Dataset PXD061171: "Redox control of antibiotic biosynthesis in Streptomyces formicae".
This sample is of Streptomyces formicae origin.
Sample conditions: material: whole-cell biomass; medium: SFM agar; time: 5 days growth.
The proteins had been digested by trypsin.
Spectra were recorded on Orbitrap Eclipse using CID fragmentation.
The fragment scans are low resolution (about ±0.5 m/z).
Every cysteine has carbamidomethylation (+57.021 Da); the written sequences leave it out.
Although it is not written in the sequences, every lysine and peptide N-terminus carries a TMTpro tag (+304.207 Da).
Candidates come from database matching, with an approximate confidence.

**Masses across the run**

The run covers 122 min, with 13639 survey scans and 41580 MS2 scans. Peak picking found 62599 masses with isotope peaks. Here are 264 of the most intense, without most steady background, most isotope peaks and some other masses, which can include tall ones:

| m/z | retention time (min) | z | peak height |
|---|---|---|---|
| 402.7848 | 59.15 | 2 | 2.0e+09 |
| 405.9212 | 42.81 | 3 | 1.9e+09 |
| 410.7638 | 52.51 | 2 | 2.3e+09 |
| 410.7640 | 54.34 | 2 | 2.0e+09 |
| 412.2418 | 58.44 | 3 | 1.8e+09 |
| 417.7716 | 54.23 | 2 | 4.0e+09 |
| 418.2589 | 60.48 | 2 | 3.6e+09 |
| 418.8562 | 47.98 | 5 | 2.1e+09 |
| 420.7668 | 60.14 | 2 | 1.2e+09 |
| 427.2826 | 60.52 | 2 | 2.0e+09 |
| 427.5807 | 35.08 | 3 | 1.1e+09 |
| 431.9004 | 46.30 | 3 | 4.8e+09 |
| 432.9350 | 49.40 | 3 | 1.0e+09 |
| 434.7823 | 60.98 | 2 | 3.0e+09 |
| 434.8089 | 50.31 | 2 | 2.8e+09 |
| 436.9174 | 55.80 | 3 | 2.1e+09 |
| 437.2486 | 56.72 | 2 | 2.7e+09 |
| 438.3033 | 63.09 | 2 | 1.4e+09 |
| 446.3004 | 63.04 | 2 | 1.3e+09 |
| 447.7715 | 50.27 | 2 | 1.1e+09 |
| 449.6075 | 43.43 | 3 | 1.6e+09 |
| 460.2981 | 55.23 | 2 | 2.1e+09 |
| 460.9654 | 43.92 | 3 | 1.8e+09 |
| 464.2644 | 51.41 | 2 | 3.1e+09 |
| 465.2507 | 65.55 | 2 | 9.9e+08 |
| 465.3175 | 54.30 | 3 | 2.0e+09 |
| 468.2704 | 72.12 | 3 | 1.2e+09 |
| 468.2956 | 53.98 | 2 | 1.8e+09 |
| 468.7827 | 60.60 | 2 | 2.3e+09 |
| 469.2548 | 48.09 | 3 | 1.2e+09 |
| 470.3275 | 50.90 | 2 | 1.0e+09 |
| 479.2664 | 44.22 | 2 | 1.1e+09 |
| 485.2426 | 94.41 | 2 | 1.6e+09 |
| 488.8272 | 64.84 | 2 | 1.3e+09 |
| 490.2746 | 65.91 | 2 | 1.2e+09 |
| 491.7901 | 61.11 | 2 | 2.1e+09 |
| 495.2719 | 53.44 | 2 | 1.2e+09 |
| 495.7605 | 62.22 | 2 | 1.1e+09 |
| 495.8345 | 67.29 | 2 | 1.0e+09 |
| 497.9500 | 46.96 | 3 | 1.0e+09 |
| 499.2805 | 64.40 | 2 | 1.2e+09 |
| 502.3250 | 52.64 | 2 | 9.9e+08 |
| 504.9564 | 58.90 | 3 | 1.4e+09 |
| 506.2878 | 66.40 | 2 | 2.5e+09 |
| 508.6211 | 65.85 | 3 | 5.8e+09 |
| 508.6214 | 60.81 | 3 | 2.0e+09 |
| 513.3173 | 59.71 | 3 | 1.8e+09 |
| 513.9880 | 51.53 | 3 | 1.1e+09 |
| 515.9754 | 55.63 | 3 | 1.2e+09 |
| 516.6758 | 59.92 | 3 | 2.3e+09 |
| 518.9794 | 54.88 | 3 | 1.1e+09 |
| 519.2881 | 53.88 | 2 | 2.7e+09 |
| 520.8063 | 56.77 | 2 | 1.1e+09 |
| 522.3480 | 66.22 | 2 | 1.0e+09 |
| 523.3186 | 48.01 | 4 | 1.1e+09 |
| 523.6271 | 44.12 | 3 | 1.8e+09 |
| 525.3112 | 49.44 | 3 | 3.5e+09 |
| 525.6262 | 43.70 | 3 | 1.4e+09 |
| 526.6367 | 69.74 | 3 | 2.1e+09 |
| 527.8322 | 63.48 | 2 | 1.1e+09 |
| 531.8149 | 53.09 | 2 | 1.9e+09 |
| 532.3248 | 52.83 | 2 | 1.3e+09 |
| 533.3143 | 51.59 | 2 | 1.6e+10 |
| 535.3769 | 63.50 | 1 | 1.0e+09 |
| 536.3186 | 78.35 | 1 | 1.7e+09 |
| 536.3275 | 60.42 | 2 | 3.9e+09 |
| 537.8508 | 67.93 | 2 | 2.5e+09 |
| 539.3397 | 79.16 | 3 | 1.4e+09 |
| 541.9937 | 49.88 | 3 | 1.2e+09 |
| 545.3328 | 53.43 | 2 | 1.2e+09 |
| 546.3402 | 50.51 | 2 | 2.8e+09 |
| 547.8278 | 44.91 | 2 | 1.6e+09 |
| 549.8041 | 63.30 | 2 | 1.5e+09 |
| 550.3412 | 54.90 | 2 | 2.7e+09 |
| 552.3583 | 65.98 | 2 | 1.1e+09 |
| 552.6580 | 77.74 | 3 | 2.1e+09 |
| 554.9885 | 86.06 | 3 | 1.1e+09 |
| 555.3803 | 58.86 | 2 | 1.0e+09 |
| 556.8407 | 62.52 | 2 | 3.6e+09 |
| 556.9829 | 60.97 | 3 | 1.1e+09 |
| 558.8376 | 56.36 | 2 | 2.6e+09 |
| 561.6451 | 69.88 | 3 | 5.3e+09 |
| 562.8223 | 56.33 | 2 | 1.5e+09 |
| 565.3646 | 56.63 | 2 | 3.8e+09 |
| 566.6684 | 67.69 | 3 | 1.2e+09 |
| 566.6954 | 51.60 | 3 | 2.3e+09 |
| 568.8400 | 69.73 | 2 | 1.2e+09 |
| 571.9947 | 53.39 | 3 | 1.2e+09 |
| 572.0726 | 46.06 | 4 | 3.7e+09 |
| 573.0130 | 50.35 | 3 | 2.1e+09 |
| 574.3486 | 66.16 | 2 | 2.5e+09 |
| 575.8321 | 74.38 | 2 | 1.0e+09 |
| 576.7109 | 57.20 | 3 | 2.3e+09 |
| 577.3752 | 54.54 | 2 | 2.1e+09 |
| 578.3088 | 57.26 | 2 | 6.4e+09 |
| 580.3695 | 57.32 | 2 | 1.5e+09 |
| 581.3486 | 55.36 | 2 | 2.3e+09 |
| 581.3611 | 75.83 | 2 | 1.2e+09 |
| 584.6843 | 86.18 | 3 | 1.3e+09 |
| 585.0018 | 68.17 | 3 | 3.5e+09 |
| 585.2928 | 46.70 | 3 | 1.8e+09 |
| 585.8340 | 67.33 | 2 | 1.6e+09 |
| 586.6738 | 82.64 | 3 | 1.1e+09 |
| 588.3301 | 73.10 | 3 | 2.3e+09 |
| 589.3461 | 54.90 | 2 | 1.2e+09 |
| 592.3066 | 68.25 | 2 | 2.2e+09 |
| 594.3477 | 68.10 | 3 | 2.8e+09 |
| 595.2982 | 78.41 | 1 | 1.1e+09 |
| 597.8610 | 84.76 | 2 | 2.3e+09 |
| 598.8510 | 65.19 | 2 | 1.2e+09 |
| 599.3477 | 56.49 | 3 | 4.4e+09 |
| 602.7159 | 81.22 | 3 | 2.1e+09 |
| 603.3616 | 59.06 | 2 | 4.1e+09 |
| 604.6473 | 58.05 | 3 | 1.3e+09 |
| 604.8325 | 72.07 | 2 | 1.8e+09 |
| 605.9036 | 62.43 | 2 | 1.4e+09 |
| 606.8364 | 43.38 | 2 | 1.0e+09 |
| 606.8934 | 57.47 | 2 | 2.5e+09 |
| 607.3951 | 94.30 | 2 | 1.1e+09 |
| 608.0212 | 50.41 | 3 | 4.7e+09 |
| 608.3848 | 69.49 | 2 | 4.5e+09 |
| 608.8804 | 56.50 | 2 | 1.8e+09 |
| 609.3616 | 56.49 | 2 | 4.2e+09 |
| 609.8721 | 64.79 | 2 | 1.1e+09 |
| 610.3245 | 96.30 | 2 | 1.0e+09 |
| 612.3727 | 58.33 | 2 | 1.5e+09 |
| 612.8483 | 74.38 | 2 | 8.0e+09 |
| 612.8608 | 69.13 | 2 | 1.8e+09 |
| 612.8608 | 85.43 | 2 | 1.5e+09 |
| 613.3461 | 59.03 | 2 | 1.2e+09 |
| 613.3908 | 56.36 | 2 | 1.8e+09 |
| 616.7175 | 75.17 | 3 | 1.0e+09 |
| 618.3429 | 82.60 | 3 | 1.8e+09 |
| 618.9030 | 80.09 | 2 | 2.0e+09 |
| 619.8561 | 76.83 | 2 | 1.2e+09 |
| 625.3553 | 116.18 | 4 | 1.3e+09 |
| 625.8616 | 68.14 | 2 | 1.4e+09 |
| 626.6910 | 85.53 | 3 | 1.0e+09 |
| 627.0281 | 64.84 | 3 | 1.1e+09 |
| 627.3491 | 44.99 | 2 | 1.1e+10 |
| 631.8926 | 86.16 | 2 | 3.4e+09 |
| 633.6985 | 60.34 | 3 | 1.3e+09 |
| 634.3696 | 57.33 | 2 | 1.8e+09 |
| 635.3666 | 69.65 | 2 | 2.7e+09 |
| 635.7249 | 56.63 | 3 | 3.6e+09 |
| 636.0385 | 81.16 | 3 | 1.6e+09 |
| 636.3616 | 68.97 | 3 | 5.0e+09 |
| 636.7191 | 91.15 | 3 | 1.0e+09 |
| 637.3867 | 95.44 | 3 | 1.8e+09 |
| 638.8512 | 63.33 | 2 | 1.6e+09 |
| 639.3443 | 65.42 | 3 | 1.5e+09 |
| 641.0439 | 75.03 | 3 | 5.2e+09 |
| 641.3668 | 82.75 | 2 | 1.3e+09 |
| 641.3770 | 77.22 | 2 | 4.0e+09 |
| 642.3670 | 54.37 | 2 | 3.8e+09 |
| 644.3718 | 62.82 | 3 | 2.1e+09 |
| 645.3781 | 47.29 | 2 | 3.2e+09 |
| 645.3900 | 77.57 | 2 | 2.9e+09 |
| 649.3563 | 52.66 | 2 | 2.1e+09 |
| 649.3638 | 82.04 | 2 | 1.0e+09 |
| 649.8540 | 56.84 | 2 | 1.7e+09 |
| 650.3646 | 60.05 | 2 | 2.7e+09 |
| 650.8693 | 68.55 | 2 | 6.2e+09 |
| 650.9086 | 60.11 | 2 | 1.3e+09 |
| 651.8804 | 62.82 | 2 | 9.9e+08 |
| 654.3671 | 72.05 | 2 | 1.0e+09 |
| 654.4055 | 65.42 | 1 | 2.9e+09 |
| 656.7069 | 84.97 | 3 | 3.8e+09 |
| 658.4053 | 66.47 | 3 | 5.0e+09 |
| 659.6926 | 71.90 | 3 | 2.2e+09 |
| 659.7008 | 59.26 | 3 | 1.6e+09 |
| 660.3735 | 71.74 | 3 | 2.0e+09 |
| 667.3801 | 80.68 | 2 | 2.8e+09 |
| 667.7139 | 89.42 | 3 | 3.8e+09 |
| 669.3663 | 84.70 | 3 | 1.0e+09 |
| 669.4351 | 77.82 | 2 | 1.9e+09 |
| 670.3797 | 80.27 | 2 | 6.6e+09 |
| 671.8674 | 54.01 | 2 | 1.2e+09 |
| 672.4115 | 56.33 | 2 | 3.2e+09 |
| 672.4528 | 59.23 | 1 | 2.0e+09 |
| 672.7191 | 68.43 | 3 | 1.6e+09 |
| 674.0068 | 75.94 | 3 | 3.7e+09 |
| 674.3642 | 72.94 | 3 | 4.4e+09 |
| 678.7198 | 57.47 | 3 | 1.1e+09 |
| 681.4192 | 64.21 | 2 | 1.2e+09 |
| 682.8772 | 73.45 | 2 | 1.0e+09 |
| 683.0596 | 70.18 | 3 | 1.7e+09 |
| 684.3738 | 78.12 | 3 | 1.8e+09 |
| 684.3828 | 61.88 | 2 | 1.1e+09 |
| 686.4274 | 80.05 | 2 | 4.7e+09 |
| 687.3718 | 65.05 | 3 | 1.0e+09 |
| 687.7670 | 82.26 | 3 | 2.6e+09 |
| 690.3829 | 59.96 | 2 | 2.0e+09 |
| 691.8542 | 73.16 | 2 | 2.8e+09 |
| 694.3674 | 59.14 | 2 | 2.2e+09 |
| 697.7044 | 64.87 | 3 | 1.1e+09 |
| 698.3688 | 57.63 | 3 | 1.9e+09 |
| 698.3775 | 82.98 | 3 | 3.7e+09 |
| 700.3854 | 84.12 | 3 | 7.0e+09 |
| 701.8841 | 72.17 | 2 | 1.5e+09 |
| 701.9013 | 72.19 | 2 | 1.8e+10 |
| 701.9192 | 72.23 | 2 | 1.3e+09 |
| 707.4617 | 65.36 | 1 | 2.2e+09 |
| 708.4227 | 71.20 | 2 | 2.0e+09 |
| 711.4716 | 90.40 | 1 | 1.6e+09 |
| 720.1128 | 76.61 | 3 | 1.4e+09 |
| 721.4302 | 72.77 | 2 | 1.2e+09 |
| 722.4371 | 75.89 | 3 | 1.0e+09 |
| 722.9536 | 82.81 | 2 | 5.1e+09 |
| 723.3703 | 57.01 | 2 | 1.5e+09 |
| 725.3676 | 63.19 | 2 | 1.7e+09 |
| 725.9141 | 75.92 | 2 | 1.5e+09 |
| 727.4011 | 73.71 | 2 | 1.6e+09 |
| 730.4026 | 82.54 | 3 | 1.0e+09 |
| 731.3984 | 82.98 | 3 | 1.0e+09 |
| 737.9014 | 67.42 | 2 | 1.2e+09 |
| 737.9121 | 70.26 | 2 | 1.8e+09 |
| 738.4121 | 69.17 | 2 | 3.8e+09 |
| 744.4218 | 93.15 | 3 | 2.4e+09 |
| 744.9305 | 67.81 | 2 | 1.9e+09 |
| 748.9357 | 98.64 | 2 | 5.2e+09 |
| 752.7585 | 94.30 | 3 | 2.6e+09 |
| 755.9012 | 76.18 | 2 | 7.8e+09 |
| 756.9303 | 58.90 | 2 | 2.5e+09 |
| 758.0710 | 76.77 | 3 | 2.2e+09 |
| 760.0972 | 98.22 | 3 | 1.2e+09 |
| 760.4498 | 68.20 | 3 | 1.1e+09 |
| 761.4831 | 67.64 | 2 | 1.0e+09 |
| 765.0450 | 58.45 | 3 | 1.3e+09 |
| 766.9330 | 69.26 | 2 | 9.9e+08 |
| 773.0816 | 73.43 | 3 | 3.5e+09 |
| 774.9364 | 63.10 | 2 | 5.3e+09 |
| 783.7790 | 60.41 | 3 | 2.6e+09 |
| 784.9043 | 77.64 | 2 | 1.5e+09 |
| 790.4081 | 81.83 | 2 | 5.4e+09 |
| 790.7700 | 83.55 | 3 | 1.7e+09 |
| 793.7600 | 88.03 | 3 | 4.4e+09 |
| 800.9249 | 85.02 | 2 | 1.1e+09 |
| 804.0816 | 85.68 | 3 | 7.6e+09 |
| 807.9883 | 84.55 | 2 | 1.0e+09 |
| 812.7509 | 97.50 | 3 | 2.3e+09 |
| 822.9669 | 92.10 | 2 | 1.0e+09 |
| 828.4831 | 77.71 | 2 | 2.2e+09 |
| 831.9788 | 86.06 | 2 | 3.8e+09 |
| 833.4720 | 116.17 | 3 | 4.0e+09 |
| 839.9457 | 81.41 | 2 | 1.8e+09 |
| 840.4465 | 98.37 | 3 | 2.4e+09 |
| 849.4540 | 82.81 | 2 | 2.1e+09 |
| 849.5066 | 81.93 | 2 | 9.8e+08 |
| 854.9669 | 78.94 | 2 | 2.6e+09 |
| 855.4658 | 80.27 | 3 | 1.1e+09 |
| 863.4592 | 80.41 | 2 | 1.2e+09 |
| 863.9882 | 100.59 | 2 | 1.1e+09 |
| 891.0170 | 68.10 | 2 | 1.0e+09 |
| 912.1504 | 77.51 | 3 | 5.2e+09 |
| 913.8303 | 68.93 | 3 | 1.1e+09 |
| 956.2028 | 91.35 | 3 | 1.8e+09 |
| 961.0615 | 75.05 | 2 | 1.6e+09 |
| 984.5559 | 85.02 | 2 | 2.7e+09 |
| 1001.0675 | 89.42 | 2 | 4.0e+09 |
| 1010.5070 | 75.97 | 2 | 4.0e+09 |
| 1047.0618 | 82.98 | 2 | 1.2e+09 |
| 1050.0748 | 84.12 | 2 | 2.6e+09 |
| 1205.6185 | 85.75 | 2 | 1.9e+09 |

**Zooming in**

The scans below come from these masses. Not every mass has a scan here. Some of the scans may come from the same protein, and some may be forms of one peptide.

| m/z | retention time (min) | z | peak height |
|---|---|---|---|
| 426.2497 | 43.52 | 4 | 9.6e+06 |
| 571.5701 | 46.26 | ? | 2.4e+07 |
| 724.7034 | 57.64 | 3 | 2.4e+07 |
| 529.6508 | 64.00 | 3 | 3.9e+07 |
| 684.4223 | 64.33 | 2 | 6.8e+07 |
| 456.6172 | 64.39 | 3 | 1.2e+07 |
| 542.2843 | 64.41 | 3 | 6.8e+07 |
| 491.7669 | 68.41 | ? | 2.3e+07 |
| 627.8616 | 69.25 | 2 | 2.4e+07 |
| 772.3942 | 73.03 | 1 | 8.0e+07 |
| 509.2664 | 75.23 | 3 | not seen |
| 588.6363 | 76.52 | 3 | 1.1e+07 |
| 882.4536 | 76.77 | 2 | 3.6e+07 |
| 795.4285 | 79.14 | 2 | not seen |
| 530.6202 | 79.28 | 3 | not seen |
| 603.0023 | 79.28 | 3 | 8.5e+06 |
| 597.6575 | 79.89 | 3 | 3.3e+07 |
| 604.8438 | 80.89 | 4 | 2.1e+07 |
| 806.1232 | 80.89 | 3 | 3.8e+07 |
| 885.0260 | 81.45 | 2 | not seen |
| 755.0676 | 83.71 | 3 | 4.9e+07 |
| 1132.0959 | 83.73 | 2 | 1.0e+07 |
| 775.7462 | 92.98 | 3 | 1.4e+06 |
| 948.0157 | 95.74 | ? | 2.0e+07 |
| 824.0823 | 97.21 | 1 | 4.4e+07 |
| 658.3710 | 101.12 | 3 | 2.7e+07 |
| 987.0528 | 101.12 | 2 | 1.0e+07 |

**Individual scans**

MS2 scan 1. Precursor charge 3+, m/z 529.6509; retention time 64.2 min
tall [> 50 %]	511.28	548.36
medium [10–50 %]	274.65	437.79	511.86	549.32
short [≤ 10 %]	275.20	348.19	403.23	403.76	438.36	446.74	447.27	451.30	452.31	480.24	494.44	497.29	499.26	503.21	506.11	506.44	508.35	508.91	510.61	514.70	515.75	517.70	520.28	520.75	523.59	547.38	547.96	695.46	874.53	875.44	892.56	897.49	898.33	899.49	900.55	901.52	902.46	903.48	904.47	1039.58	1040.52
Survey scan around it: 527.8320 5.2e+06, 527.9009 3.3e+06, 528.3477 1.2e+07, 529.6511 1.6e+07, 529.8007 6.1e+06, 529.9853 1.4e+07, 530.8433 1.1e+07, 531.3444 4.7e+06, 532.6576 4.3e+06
Peak identities:
451.30  y1
548.36  y2
274.65  y2++
348.19  y3++
403.23  b5++
892.56  b6
446.74  b6++
1039.58  b7
520.28  b7++
874.53  b6-H2O
437.79  b6-H2O++
511.28  b7-H2O++
452.31  y1 M+1
549.32  y2 M+1
1040.52  b7 M+1
Ranked matches:
#1 ITQGTSFPK, probability 0.65
#2 other, probability 0.35
From: Uncharacterized protein (J4032_13255, A0ABY3WIG7), if the peptide is right

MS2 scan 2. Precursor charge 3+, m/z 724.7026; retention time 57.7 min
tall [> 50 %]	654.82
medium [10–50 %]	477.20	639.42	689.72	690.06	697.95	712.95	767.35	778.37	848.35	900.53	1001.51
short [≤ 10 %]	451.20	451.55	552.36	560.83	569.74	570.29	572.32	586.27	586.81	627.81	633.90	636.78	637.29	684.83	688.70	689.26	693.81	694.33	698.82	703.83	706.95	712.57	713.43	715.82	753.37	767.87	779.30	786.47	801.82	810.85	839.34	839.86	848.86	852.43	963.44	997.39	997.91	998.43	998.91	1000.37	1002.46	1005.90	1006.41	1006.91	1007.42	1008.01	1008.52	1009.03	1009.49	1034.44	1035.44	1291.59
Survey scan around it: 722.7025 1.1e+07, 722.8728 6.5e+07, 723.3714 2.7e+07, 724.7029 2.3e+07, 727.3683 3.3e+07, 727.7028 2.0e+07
Peak identities:
552.36  y2
639.42  y3
786.47  y4
900.53  y5
1001.51  y6
633.90  y9++
697.95  y11++
848.35  y13++
477.20  b2
778.37  b4
963.44  b7
1034.44  b8
586.27  b9++
636.78  b10++
693.81  b11++
767.35  b12++
810.85  b13++
779.30  b4 M+1
1002.46  y6 M+1
1035.44  b8 M+1
Ranked matches:
#1 GDWN[Deamidated]GAGAHTNFSTK, probability 0.98
From: Glutamine synthetase (KY5_2206, A0A291Q710)

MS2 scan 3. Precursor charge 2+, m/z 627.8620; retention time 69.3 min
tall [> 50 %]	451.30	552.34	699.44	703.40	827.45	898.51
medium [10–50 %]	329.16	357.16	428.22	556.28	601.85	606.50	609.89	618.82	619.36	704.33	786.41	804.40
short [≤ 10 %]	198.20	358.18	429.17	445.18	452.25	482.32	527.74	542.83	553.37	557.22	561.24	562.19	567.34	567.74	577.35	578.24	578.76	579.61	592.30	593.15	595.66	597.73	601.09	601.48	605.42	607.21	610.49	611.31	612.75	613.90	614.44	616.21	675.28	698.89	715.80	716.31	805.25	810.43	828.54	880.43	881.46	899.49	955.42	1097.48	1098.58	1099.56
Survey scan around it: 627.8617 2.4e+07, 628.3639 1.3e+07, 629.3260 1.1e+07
Peak identities: nothing assigned
Ranked matches: no confident match

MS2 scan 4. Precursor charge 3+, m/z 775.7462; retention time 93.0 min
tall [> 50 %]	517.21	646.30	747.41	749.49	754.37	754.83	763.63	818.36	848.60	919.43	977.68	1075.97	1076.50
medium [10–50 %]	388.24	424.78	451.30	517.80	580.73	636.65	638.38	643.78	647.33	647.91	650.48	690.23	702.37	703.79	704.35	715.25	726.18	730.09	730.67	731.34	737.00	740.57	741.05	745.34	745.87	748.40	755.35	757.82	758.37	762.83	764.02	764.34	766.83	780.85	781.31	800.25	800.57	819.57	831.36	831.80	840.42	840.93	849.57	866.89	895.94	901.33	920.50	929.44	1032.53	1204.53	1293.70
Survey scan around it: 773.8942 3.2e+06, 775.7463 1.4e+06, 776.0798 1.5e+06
Peak identities:
388.24  y3
517.21  y4
646.30  y5
747.41  y6
818.36  y7
919.43  y8
1032.53  y9
1204.53  y11
749.49  b4
848.60  b5
977.68  b6
1293.70  b10
703.79  b11++
754.37  b12++
840.42  b14++
1076.50  b18++
895.94  b15-H2O++
748.40  y6 M+1
849.57  b5 M+1
920.50  y8 M+1
Ranked matches:
#1 FALLVEGSGDLTATEENVR, probability 0.99
From: Putative alkanal monooxygenase (Luciferase) (KY5_5507c, A0A291QGF1)

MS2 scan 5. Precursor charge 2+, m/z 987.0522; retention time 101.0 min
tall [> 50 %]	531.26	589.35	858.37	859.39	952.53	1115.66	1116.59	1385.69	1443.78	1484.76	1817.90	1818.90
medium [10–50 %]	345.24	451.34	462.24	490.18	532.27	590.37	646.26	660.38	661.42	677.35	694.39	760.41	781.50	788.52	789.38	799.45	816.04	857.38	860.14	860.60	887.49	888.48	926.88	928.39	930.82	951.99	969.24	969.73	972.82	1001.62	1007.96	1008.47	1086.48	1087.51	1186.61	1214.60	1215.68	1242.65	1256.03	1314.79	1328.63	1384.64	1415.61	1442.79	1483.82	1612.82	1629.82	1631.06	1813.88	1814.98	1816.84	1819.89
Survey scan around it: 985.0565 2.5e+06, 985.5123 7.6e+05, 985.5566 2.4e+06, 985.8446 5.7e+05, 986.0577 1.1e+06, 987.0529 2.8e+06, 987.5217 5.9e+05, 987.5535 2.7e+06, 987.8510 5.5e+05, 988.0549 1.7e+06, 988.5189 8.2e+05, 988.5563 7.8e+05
Peak identities:
345.24  y3
531.26  y5
646.26  y6
858.37  y8
1086.48  y10
1384.64  y13
1483.82  y14
490.18  b3
589.35  b4
660.38  b5
788.52  b6
887.49  b7
1115.66  b9
1214.60  b10
1442.79  b12
462.24  a3
760.41  a6
532.27  y5 M+1
590.37  b4 M+1
661.42  b5 M+1
789.38  b6 M+1
Ranked matches:
#1 GGAVAQVLDVLDADAVR, probability 0.99
From: 3-oxoacyl-[acyl-carrier protein] reductase (KY5_0938c, A0A291Q384)

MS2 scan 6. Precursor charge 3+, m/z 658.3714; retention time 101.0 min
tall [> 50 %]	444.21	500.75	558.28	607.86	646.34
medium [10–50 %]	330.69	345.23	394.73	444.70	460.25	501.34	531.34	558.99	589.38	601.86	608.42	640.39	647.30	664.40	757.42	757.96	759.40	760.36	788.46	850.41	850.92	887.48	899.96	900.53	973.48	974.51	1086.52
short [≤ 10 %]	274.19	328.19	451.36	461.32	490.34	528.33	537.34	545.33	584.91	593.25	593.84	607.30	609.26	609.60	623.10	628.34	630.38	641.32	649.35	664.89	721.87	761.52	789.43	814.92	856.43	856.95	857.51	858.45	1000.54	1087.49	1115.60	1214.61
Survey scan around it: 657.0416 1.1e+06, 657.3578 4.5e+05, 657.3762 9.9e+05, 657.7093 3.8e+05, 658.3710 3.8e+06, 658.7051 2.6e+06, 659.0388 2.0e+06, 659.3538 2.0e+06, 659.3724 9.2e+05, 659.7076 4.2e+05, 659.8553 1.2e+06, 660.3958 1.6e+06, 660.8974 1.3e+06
The same neutral mass as scan 5, at another charge and at about the same time. Recurring here: that scan's b7, b9, b10, y3, y5, y6, y8 and y10.
Peak identities:
274.19  y2
345.23  y3
460.25  y4
531.34  y5
646.34  y6
759.40  y7
858.45  y8
973.48  y9
1086.52  y10
593.25  y11++
490.34  b3
589.38  b4
330.69  b5++
788.46  b6
394.73  b6++
887.48  b7
444.21  b7++
1000.54  b8
500.75  b8++
1115.60  b9
558.28  b9++
1214.61  b10
607.86  b10++
664.40  b11++
721.87  b12++
757.42  b13++
814.92  b14++
850.41  b15++
899.96  b16++
328.19  y3-NH3
628.34  y6-H2O
461.32  y4 M+1
647.30  y6 M+1
760.36  y7 M+1
789.43  b6 M+1
974.51  y9 M+1
1087.49  y10 M+1
Ranked matches:
#1 GGAVAQVLDVLDADAVR, probability 0.99
From: 3-oxoacyl-[acyl-carrier protein] reductase (KY5_0938c, A0A291Q384)

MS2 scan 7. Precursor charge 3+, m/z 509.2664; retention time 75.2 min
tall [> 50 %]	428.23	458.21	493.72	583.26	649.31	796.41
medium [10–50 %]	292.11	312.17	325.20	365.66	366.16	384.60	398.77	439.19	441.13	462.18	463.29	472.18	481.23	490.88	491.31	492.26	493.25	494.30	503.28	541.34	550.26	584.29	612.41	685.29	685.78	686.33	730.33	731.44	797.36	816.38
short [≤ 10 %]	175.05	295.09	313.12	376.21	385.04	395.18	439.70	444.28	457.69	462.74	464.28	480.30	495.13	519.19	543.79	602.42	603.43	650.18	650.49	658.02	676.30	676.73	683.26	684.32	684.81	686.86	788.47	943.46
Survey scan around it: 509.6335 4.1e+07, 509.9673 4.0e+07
Peak identities:
175.05  y1
312.17  y2
441.13  y3
583.26  y5
292.11  y5++
730.33  y6
365.66  y6++
439.19  y7++
649.31  b3
796.41  b4
943.46  b5
472.18  b5++
543.79  b7++
676.30  b9++
295.09  y2-NH3
503.28  precursor-H2O+++
584.29  y5 M+1
650.18  b3 M+1
731.44  y6 M+1
797.36  b4 M+1
Ranked matches:
#1 TGWFFAAEHR, probability 0.99
From: Uncharacterized protein (KY5_1606c, A0A291Q5A4)

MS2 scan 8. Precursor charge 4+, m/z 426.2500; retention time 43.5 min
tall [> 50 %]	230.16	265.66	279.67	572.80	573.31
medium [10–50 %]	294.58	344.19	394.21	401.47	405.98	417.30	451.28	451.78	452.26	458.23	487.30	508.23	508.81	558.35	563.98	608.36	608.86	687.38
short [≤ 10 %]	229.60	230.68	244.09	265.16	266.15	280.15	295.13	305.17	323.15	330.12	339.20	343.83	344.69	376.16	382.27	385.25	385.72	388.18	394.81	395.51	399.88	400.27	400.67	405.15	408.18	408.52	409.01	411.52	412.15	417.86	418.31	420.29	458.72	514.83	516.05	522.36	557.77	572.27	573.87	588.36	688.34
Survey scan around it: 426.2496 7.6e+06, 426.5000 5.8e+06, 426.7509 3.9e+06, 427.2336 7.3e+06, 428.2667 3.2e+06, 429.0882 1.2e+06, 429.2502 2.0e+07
Peak identities:
230.68  y4++
522.36  y10++
557.77  y11++
376.16  b1
588.36  b3
572.80  b9++
344.19  y3-NH3
458.23  y9++ or b7++
Ranked matches:
#1 ALVAQGAEVVVADR, probability 0.65
#2 other, probability 0.35
From: 3-oxoacyl-[acyl-carrier protein] reductase (KY5_0938c, A0A291Q384), if the peptide is right

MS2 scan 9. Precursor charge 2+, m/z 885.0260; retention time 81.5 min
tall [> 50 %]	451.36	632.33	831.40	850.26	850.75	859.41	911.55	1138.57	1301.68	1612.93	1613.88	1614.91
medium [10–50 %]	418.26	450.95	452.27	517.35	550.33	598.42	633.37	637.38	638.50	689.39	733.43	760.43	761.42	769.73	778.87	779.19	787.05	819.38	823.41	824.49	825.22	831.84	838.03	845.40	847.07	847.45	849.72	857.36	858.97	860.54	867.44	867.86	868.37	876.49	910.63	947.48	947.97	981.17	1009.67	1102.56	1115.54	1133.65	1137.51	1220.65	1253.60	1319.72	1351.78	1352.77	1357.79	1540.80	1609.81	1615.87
Peak identities:
451.36  y1
550.33  y2
637.38  y3
823.41  y4
910.63  y5
1009.67  y6
1137.51  y7
1351.78  y9
418.26  b1
517.35  b2
632.33  b3
760.43  b4
859.41  b5
1115.54  b7-NH3
1301.68  b9-NH3
452.27  y1 M+1
633.37  b3 M+1
860.54  b5 M+1
Ranked matches:
#1 LVDQVSWSVK, probability 0.99
From: Putative CONSERVED ATP-BINDING PROTEIN ABC TRANSPORTER (KY5_1701c, A0A291Q4U2)

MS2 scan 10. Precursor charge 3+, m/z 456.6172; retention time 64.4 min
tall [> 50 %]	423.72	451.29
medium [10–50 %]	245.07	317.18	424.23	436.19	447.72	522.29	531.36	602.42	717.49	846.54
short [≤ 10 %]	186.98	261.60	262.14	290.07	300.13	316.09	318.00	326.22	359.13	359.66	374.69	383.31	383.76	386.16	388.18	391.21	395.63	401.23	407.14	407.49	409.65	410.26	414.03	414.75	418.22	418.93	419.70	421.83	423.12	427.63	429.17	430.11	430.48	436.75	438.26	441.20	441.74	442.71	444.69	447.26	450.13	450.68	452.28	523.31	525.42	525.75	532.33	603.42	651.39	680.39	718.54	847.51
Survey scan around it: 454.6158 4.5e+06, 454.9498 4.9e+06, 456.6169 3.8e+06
Peak identities:
451.29  y1
522.29  y2
261.60  y2++
651.39  y3
383.76  y4++
418.22  b1
531.36  b2
602.42  b3
717.49  b4
359.13  b4++
846.54  b5
423.72  b5++
452.28  y1 M+1
523.31  y2 M+1
532.33  b2 M+1
603.42  b3 M+1
718.54  b4 M+1
847.51  b5 M+1
Ranked matches:
#1 ILADEAK, probability 0.99
From: Glutamine synthetase (KY5_2206, A0A291Q710)

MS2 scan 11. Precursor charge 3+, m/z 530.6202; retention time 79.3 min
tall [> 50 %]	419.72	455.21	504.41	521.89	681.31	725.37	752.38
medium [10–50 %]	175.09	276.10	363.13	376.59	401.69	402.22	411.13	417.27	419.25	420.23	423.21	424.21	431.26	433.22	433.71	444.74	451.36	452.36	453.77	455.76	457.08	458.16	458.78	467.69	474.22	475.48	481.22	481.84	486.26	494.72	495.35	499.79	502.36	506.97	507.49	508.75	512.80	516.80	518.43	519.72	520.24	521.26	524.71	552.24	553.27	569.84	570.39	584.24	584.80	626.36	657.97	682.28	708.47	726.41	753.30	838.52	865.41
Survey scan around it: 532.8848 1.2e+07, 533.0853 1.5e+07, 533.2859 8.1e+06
Peak identities:
175.09  y1
276.10  y2
423.21  y3
552.24  y4
681.31  y5
752.38  y6
376.59  y6++
865.41  y7
433.22  y7++
518.43  y9++
626.36  b3
725.37  b4
838.52  b5
419.72  b5++
455.21  b6++
519.72  b7++
584.24  b8++
657.97  b9++
708.47  b10++
524.71  precursor-H2O+++
424.21  y3 M+1
553.27  y4 M+1
682.28  y5 M+1
726.41  b4 M+1
753.30  y6 M+1
Ranked matches:
#1 YSAVLAEEFTR, probability 0.99
From: Acyl-[acyl-carrier-protein] dehydrogenase MbtN (KY5_7096, A0A291QKW5)

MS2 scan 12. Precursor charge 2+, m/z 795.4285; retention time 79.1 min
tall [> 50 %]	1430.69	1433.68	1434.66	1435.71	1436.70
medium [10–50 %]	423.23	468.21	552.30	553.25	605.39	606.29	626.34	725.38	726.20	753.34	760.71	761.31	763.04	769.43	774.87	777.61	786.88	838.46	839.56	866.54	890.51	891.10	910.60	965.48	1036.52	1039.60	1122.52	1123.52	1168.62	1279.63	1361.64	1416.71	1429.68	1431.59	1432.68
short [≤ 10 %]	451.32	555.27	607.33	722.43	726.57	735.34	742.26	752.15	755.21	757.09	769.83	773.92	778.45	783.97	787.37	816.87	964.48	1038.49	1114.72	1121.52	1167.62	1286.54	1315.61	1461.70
The same neutral mass as scan 11, at another charge and at about the same time. Recurring here: that scan's b3, b4, b5, y3 and y4.
Peak identities:
423.23  y3
552.30  y4
964.48  y8
1122.52  y10
468.21  b1
555.27  b2
626.34  b3
725.38  b4
838.46  b5
1038.49  b7
1167.62  b8
735.34  y6-NH3
726.20  b4 M+1
Ranked matches:
#1 YSAVLAEEFTR, probability 0.90
From: Acyl-[acyl-carrier-protein] dehydrogenase MbtN (KY5_7096, A0A291QKW5)

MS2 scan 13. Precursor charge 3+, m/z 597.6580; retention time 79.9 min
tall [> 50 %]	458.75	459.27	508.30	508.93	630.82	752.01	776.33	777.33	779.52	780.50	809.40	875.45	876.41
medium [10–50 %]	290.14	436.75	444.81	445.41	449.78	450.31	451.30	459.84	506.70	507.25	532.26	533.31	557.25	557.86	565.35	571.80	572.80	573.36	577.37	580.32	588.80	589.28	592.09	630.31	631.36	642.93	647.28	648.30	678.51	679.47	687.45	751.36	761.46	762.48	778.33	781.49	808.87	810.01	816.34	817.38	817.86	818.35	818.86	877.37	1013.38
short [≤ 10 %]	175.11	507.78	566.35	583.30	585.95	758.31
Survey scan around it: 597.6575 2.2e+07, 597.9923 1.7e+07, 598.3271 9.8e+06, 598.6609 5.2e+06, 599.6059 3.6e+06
Peak identities:
175.11  y1
290.14  y2
532.26  y4
647.28  y5
776.33  y6
875.45  y7
506.70  y8++
557.25  y9++
565.35  b2
678.51  b3
779.52  b4
458.75  b5++
508.30  b6++
572.80  b7++
630.82  b8++
751.36  b10++
809.40  b11++
758.31  y6-H2O
761.46  b4-H2O
533.31  y4 M+1
648.30  y5 M+1
679.47  b3 M+1
Ranked matches:
#1 FLLTHVEDIEDR, probability 0.99
From: GGDEF domain protein (KY5_3684c, A0A291QAQ3)

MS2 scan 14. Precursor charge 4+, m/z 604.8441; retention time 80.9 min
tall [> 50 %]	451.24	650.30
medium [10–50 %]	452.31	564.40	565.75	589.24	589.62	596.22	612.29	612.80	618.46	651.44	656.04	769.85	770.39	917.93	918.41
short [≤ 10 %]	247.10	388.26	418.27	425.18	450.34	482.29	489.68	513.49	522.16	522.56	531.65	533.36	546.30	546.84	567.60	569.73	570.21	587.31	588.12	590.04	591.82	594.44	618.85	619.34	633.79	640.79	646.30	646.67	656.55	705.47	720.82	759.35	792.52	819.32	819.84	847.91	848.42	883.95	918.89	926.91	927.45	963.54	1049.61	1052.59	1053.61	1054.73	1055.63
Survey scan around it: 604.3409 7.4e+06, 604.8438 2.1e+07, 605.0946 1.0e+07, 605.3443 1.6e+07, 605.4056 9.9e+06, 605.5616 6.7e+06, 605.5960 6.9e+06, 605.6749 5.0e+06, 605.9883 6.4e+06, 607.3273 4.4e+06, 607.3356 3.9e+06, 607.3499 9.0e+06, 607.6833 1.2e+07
Peak identities:
451.24  y1
564.40  y2
618.46  y9++
770.39  b10++
819.84  b11++
847.91  b12++
1049.61  b6-NH3
917.93  b14-H2O++
452.31  y1 M+1
Ranked matches:
#1 RTVYELDVEEVGASLK, probability 0.99
From: Single-stranded DNA-binding protein (KY5_4036c, A0A291QC54)

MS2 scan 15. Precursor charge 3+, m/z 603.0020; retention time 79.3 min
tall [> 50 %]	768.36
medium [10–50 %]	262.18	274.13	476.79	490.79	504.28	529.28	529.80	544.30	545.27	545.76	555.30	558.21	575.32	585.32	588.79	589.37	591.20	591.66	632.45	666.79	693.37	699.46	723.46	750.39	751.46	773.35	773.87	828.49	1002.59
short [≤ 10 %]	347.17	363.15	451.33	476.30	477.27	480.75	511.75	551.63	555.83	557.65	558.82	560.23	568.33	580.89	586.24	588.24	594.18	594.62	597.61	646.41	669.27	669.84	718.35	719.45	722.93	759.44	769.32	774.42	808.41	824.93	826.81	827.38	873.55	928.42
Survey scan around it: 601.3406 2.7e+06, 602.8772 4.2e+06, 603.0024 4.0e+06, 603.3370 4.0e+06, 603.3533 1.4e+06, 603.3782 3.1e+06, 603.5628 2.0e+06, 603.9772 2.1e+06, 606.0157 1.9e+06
Peak identities:
262.18  y2
363.15  y3
476.30  y4
718.35  y6
529.80  y9++
558.21  y10++
693.37  b4
750.39  b5
545.27  b8++
722.93  b11++
773.87  b12++
588.24  y5-NH3
Ranked matches:
#1 VM[Oxidation]AAGPLELELTSR, probability 0.90
From: Putative CONSERVED ATP-BINDING PROTEIN ABC TRANSPORTER (KY5_1701c, A0A291Q4U2)

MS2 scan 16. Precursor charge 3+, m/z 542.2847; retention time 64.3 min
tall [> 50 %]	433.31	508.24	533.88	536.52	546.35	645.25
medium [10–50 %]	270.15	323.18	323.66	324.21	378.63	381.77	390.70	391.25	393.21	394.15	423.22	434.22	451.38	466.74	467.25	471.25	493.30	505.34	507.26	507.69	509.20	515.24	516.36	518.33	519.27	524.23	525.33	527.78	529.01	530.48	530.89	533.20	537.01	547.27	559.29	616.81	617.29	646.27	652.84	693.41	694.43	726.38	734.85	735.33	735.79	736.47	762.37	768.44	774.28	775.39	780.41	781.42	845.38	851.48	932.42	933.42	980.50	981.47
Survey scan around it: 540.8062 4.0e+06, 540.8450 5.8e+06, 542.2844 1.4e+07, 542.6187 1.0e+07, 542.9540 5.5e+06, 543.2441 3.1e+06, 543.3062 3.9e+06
Peak identities:
393.21  y3
508.24  y4
645.25  y5
323.18  y5++
774.28  y6
845.38  y7
423.22  y7++
932.42  y8
466.74  y8++
433.31  b1
546.35  b2
693.41  b3
780.41  b4
851.48  b5
980.50  b6
559.29  b7++
617.29  b8++
518.33  a2
536.52  precursor-H2O+++
434.22  b1 M+1
509.20  y4 M+1
547.27  b2 M+1
Ranked matches:
#1 QIFSAEHDAFR, probability 0.99
From: Acyl-[acyl-carrier-protein] dehydrogenase MbtN (KY5_7096, A0A291QKW5)

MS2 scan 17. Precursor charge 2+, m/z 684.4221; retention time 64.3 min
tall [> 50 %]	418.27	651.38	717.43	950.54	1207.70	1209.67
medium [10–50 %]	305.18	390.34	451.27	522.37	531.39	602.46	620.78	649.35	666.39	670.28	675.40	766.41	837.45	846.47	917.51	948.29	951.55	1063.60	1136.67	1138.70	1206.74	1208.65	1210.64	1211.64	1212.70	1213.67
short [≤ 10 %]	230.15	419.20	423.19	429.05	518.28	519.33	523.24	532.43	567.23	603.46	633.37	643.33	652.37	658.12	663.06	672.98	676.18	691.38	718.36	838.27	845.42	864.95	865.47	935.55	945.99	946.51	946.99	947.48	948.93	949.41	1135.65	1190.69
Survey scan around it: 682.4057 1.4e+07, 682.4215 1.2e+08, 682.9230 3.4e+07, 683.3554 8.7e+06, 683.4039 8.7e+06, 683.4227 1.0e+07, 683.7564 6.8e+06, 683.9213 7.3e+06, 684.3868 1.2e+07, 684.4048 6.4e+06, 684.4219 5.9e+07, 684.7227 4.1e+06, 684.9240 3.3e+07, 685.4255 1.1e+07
Same neutral mass as scan 10, in a different charge state and at about the same time. Shared peaks include scan 10's b1, b2, b3, b4, b5, y1, y2 and y3.
Peak identities:
451.27  y1
522.37  y2
651.38  y3
766.41  y4
837.45  y5
950.54  y6
418.27  b1
531.39  b2
602.46  b3
717.43  b4
846.47  b5
917.51  b6
633.37  y3-H2O
390.34  a1
675.40  precursor-H2O++
523.24  y2 M+1
532.43  b2 M+1
603.46  b3 M+1
652.37  y3 M+1
718.36  b4 M+1
838.27  y5 M+1
951.55  y6 M+1
Ranked matches:
#1 ILADEAK, probability 0.99
From: Glutamine synthetase (KY5_2206, A0A291Q710)

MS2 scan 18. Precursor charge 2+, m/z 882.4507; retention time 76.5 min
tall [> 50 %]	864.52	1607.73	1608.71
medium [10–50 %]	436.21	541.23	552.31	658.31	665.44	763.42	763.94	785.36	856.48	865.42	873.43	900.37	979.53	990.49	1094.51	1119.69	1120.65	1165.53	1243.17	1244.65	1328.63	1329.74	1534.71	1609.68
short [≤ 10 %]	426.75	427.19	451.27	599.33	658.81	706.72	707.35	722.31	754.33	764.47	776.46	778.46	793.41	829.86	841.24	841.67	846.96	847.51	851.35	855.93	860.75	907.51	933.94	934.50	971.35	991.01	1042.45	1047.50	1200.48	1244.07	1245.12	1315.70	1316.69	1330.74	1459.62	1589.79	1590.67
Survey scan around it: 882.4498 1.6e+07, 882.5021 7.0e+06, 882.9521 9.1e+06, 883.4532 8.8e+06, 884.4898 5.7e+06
Peak identities:
665.44  y5
722.31  y6
793.41  y7
864.52  y8
979.53  y9
1094.51  y10
1165.53  y11
1328.63  y12
436.21  b1
599.33  b2
785.36  b4
900.37  b5
971.35  b6
1042.45  b7
1200.48  b9
1589.79  b12
776.46  y7-NH3
847.51  y8-NH3
1459.62  b11-NH3
873.43  precursor-H2O++
865.42  y8 M+1
1329.74  y12 M+1
1590.67  b12 M+1
Ranked matches:
#1 MYADDAAGTYLLR, probability 0.99
From: Secreted protein (KY5_1957c, A0A291Q657)

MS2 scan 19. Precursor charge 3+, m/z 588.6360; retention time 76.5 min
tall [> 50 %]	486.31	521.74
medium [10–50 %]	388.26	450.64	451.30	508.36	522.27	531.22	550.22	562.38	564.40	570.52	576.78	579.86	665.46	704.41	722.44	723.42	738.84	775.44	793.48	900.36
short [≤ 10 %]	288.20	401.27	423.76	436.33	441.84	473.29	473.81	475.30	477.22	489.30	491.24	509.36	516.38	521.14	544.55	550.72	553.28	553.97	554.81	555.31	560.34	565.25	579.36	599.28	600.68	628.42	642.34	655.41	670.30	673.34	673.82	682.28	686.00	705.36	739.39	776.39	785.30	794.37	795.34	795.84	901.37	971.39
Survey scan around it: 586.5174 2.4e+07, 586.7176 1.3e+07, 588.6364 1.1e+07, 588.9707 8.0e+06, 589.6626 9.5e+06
Same neutral mass as scan 18, at another charge and at about the same time. The peaks in common include scan 18's b1, b2, b5, b6, y5, y6 and y7.
Peak identities:
288.20  y2
401.27  y3
564.40  y4
665.46  y5
722.44  y6
793.48  y7
436.33  b1
599.28  b2
670.30  b3
900.36  b5
971.39  b6
486.31  b6++
521.74  b7++
550.22  b8++
738.84  b11++
795.34  b12++
704.41  y6-H2O
775.44  y7-H2O
388.26  y7-H2O++
673.34  b10-H2O++
642.34  a3
565.25  y4 M+1
705.36  y6-H2O M+1
723.42  y6 M+1
776.39  y7-H2O M+1
794.37  y7 M+1
901.37  b5 M+1
Ranked matches:
#1 MYADDAAGTYLLR, probability 0.99
From: Secreted protein (KY5_1957c, A0A291Q657)

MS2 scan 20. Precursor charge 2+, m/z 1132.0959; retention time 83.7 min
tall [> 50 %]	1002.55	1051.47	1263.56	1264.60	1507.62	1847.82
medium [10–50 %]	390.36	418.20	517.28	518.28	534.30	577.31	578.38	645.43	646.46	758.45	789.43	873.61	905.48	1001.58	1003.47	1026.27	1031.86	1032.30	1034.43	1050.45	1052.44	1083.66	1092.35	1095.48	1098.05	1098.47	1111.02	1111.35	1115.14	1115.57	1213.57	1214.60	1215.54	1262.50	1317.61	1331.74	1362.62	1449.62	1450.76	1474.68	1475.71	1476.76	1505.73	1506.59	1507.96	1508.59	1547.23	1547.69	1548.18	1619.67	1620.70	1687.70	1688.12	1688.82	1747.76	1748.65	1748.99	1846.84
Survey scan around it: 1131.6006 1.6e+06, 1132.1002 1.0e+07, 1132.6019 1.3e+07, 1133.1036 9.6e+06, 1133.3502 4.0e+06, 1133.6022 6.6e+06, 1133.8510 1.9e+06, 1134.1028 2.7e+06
Peak identities:
577.31  y5
789.43  y7
1050.45  y9
1262.50  y11
1505.73  y14
418.20  b1
517.28  b2
645.43  b3
758.45  b4
1001.58  b7
1098.47  b8
1213.57  b9
1474.68  b11
390.36  a1
1214.60  b9 M+1
Ranked matches:
#1 IVQLGGEPDFNPDTLTSR, probability 0.99
From: Bacterioferritin (KY5_0121c, A0A291Q0E6)

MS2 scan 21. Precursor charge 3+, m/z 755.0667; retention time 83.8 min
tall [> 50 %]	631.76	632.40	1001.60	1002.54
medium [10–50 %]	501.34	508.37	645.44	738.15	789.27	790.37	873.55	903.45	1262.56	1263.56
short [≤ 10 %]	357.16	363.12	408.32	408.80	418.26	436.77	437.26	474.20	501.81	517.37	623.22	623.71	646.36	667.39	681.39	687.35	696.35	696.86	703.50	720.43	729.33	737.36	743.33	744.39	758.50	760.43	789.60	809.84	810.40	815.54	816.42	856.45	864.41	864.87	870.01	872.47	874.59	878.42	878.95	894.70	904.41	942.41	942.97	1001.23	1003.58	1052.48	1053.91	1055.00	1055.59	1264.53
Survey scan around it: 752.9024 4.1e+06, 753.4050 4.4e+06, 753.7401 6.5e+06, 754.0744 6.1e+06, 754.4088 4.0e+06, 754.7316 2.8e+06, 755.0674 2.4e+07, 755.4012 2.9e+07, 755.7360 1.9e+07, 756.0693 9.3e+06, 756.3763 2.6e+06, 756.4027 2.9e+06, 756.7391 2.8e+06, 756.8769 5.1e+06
Same neutral mass as scan 20, in a different charge state and at about the same time. Recurring here: that scan's b1, b2, b3, b4, y7 and y11.
Peak identities:
363.12  y3
789.27  y7
903.45  y8
1262.56  y11
631.76  y11++
696.35  y12++
809.84  y15++
418.26  b1
517.37  b2
645.44  b3
758.50  b4
815.54  b5
408.32  b5++
872.47  b6
501.34  b7++
738.15  b11++
1001.60  b7 or b16++
646.36  b3 M+1
816.42  b5 M+1
904.41  y8 M+1
Ranked matches:
#1 IVQLGGEPDFNPDTLTSR, probability 0.99
From: Bacterioferritin (KY5_0121c, A0A291Q0E6)

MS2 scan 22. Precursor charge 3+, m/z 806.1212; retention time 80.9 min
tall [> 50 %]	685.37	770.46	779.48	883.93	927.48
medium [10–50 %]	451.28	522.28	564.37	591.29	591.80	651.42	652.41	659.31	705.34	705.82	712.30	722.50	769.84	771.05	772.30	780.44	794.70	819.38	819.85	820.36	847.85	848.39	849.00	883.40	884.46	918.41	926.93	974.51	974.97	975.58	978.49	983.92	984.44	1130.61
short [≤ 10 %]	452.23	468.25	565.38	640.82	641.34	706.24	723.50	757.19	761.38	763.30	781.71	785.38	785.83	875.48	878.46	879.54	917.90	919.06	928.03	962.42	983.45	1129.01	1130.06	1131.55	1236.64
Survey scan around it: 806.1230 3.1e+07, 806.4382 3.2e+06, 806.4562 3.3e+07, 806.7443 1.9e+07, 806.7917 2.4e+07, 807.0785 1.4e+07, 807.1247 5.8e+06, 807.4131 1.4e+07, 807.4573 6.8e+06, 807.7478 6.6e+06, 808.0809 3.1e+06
Same neutral mass as scan 14, in a different charge state and at about the same time. Recurring here: scan 14's b11++, b12++, y1 and y2.
Peak identities:
451.28  y1
564.37  y2
651.42  y3
722.50  y4
779.48  y5
978.49  y15++
591.29  b7++
641.34  b8++
705.82  b9++
769.84  b10++
819.85  b11++
848.39  b12++
883.93  b13++
927.48  b14++
983.92  b15++
974.51  b15-H2O++
452.23  y1 M+1
565.38  y2 M+1
652.41  y3 M+1
723.50  y4 M+1
780.44  y5 M+1
Ranked matches:
#1 RTVYELDVEEVGASLK, probability 0.99
From: Single-stranded DNA-binding protein (KY5_4036c, A0A291QC54)

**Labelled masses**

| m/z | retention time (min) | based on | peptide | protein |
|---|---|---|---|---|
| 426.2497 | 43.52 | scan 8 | ALVAQGAEVVVADR (uncertain) | 3-oxoacyl-[acyl-carrier protein] reductase (A0A291Q384), if the peptide is right |
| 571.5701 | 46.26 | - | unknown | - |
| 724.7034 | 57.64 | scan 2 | GDWN[Deamidated]GAGAHTNFSTK | Glutamine synthetase (A0A291Q710) |
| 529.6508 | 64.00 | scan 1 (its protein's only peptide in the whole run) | ITQGTSFPK (uncertain) | Uncharacterized protein (A0ABY3WIG7), if the peptide is right (rests on one peptide) |
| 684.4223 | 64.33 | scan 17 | ILADEAK | Glutamine synthetase (A0A291Q710) |
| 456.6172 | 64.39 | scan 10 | ILADEAK | Glutamine synthetase (A0A291Q710) |
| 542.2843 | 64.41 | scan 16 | QIFSAEHDAFR | Acyl-[acyl-carrier-protein] dehydrogenase MbtN (A0A291QKW5) |
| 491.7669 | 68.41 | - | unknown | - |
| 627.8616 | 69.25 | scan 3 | unknown | - |
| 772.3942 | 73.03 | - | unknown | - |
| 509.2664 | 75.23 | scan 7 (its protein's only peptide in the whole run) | TGWFFAAEHR | Uncharacterized protein (A0A291Q5A4) (rests on one peptide) |
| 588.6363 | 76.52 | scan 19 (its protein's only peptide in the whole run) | MYADDAAGTYLLR | Secreted protein (A0A291Q657) (rests on one peptide) |
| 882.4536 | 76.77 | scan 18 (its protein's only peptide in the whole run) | MYADDAAGTYLLR | Secreted protein (A0A291Q657) (rests on one peptide) |
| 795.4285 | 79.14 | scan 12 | YSAVLAEEFTR | Acyl-[acyl-carrier-protein] dehydrogenase MbtN (A0A291QKW5) |
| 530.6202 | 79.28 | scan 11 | YSAVLAEEFTR | Acyl-[acyl-carrier-protein] dehydrogenase MbtN (A0A291QKW5) |
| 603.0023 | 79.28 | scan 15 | VM[Oxidation]AAGPLELELTSR | Putative CONSERVED ATP-BINDING PROTEIN ABC TRANSPORTER (A0A291Q4U2) |
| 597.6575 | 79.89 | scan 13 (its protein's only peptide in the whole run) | FLLTHVEDIEDR | GGDEF domain protein (A0A291QAQ3) (rests on one peptide) |
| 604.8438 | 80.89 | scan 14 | RTVYELDVEEVGASLK | Single-stranded DNA-binding protein (A0A291QC54) |
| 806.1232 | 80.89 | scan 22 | RTVYELDVEEVGASLK | Single-stranded DNA-binding protein (A0A291QC54) |
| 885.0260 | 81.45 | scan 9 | LVDQVSWSVK | Putative CONSERVED ATP-BINDING PROTEIN ABC TRANSPORTER (A0A291Q4U2) |
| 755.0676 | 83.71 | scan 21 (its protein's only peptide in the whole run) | IVQLGGEPDFNPDTLTSR | Bacterioferritin (A0A291Q0E6) (rests on one peptide) |
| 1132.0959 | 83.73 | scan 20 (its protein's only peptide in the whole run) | IVQLGGEPDFNPDTLTSR | Bacterioferritin (A0A291Q0E6) (rests on one peptide) |
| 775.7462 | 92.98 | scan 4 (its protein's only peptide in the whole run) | FALLVEGSGDLTATEENVR | Putative alkanal monooxygenase (Luciferase) (A0A291QGF1) (rests on one peptide) |
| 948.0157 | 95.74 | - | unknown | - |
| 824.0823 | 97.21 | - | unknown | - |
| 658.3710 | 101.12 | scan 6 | GGAVAQVLDVLDADAVR | 3-oxoacyl-[acyl-carrier protein] reductase (A0A291Q384) |
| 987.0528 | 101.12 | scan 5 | GGAVAQVLDVLDADAVR | 3-oxoacyl-[acyl-carrier protein] reductase (A0A291Q384) |

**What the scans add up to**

- Scans 2, 10 and 17: 2 peptides of Glutamine synthetase (KY5_2206, A0A291Q710). These scans cover residues 25-31 and 222-236 of its 342 residues.
- Scans 9 and 15: 2 peptides of Putative CONSERVED ATP-BINDING PROTEIN ABC TRANSPORTER (KY5_1701c, A0A291Q4U2). These scans cover residues 25-34 and 231-244 of its 271 residues.
- Scans 11, 12 and 16: 2 peptides of Acyl-[acyl-carrier-protein] dehydrogenase MbtN (KY5_7096, A0A291QKW5). These scans cover residues 4-14 and 70-80 of its 380 residues.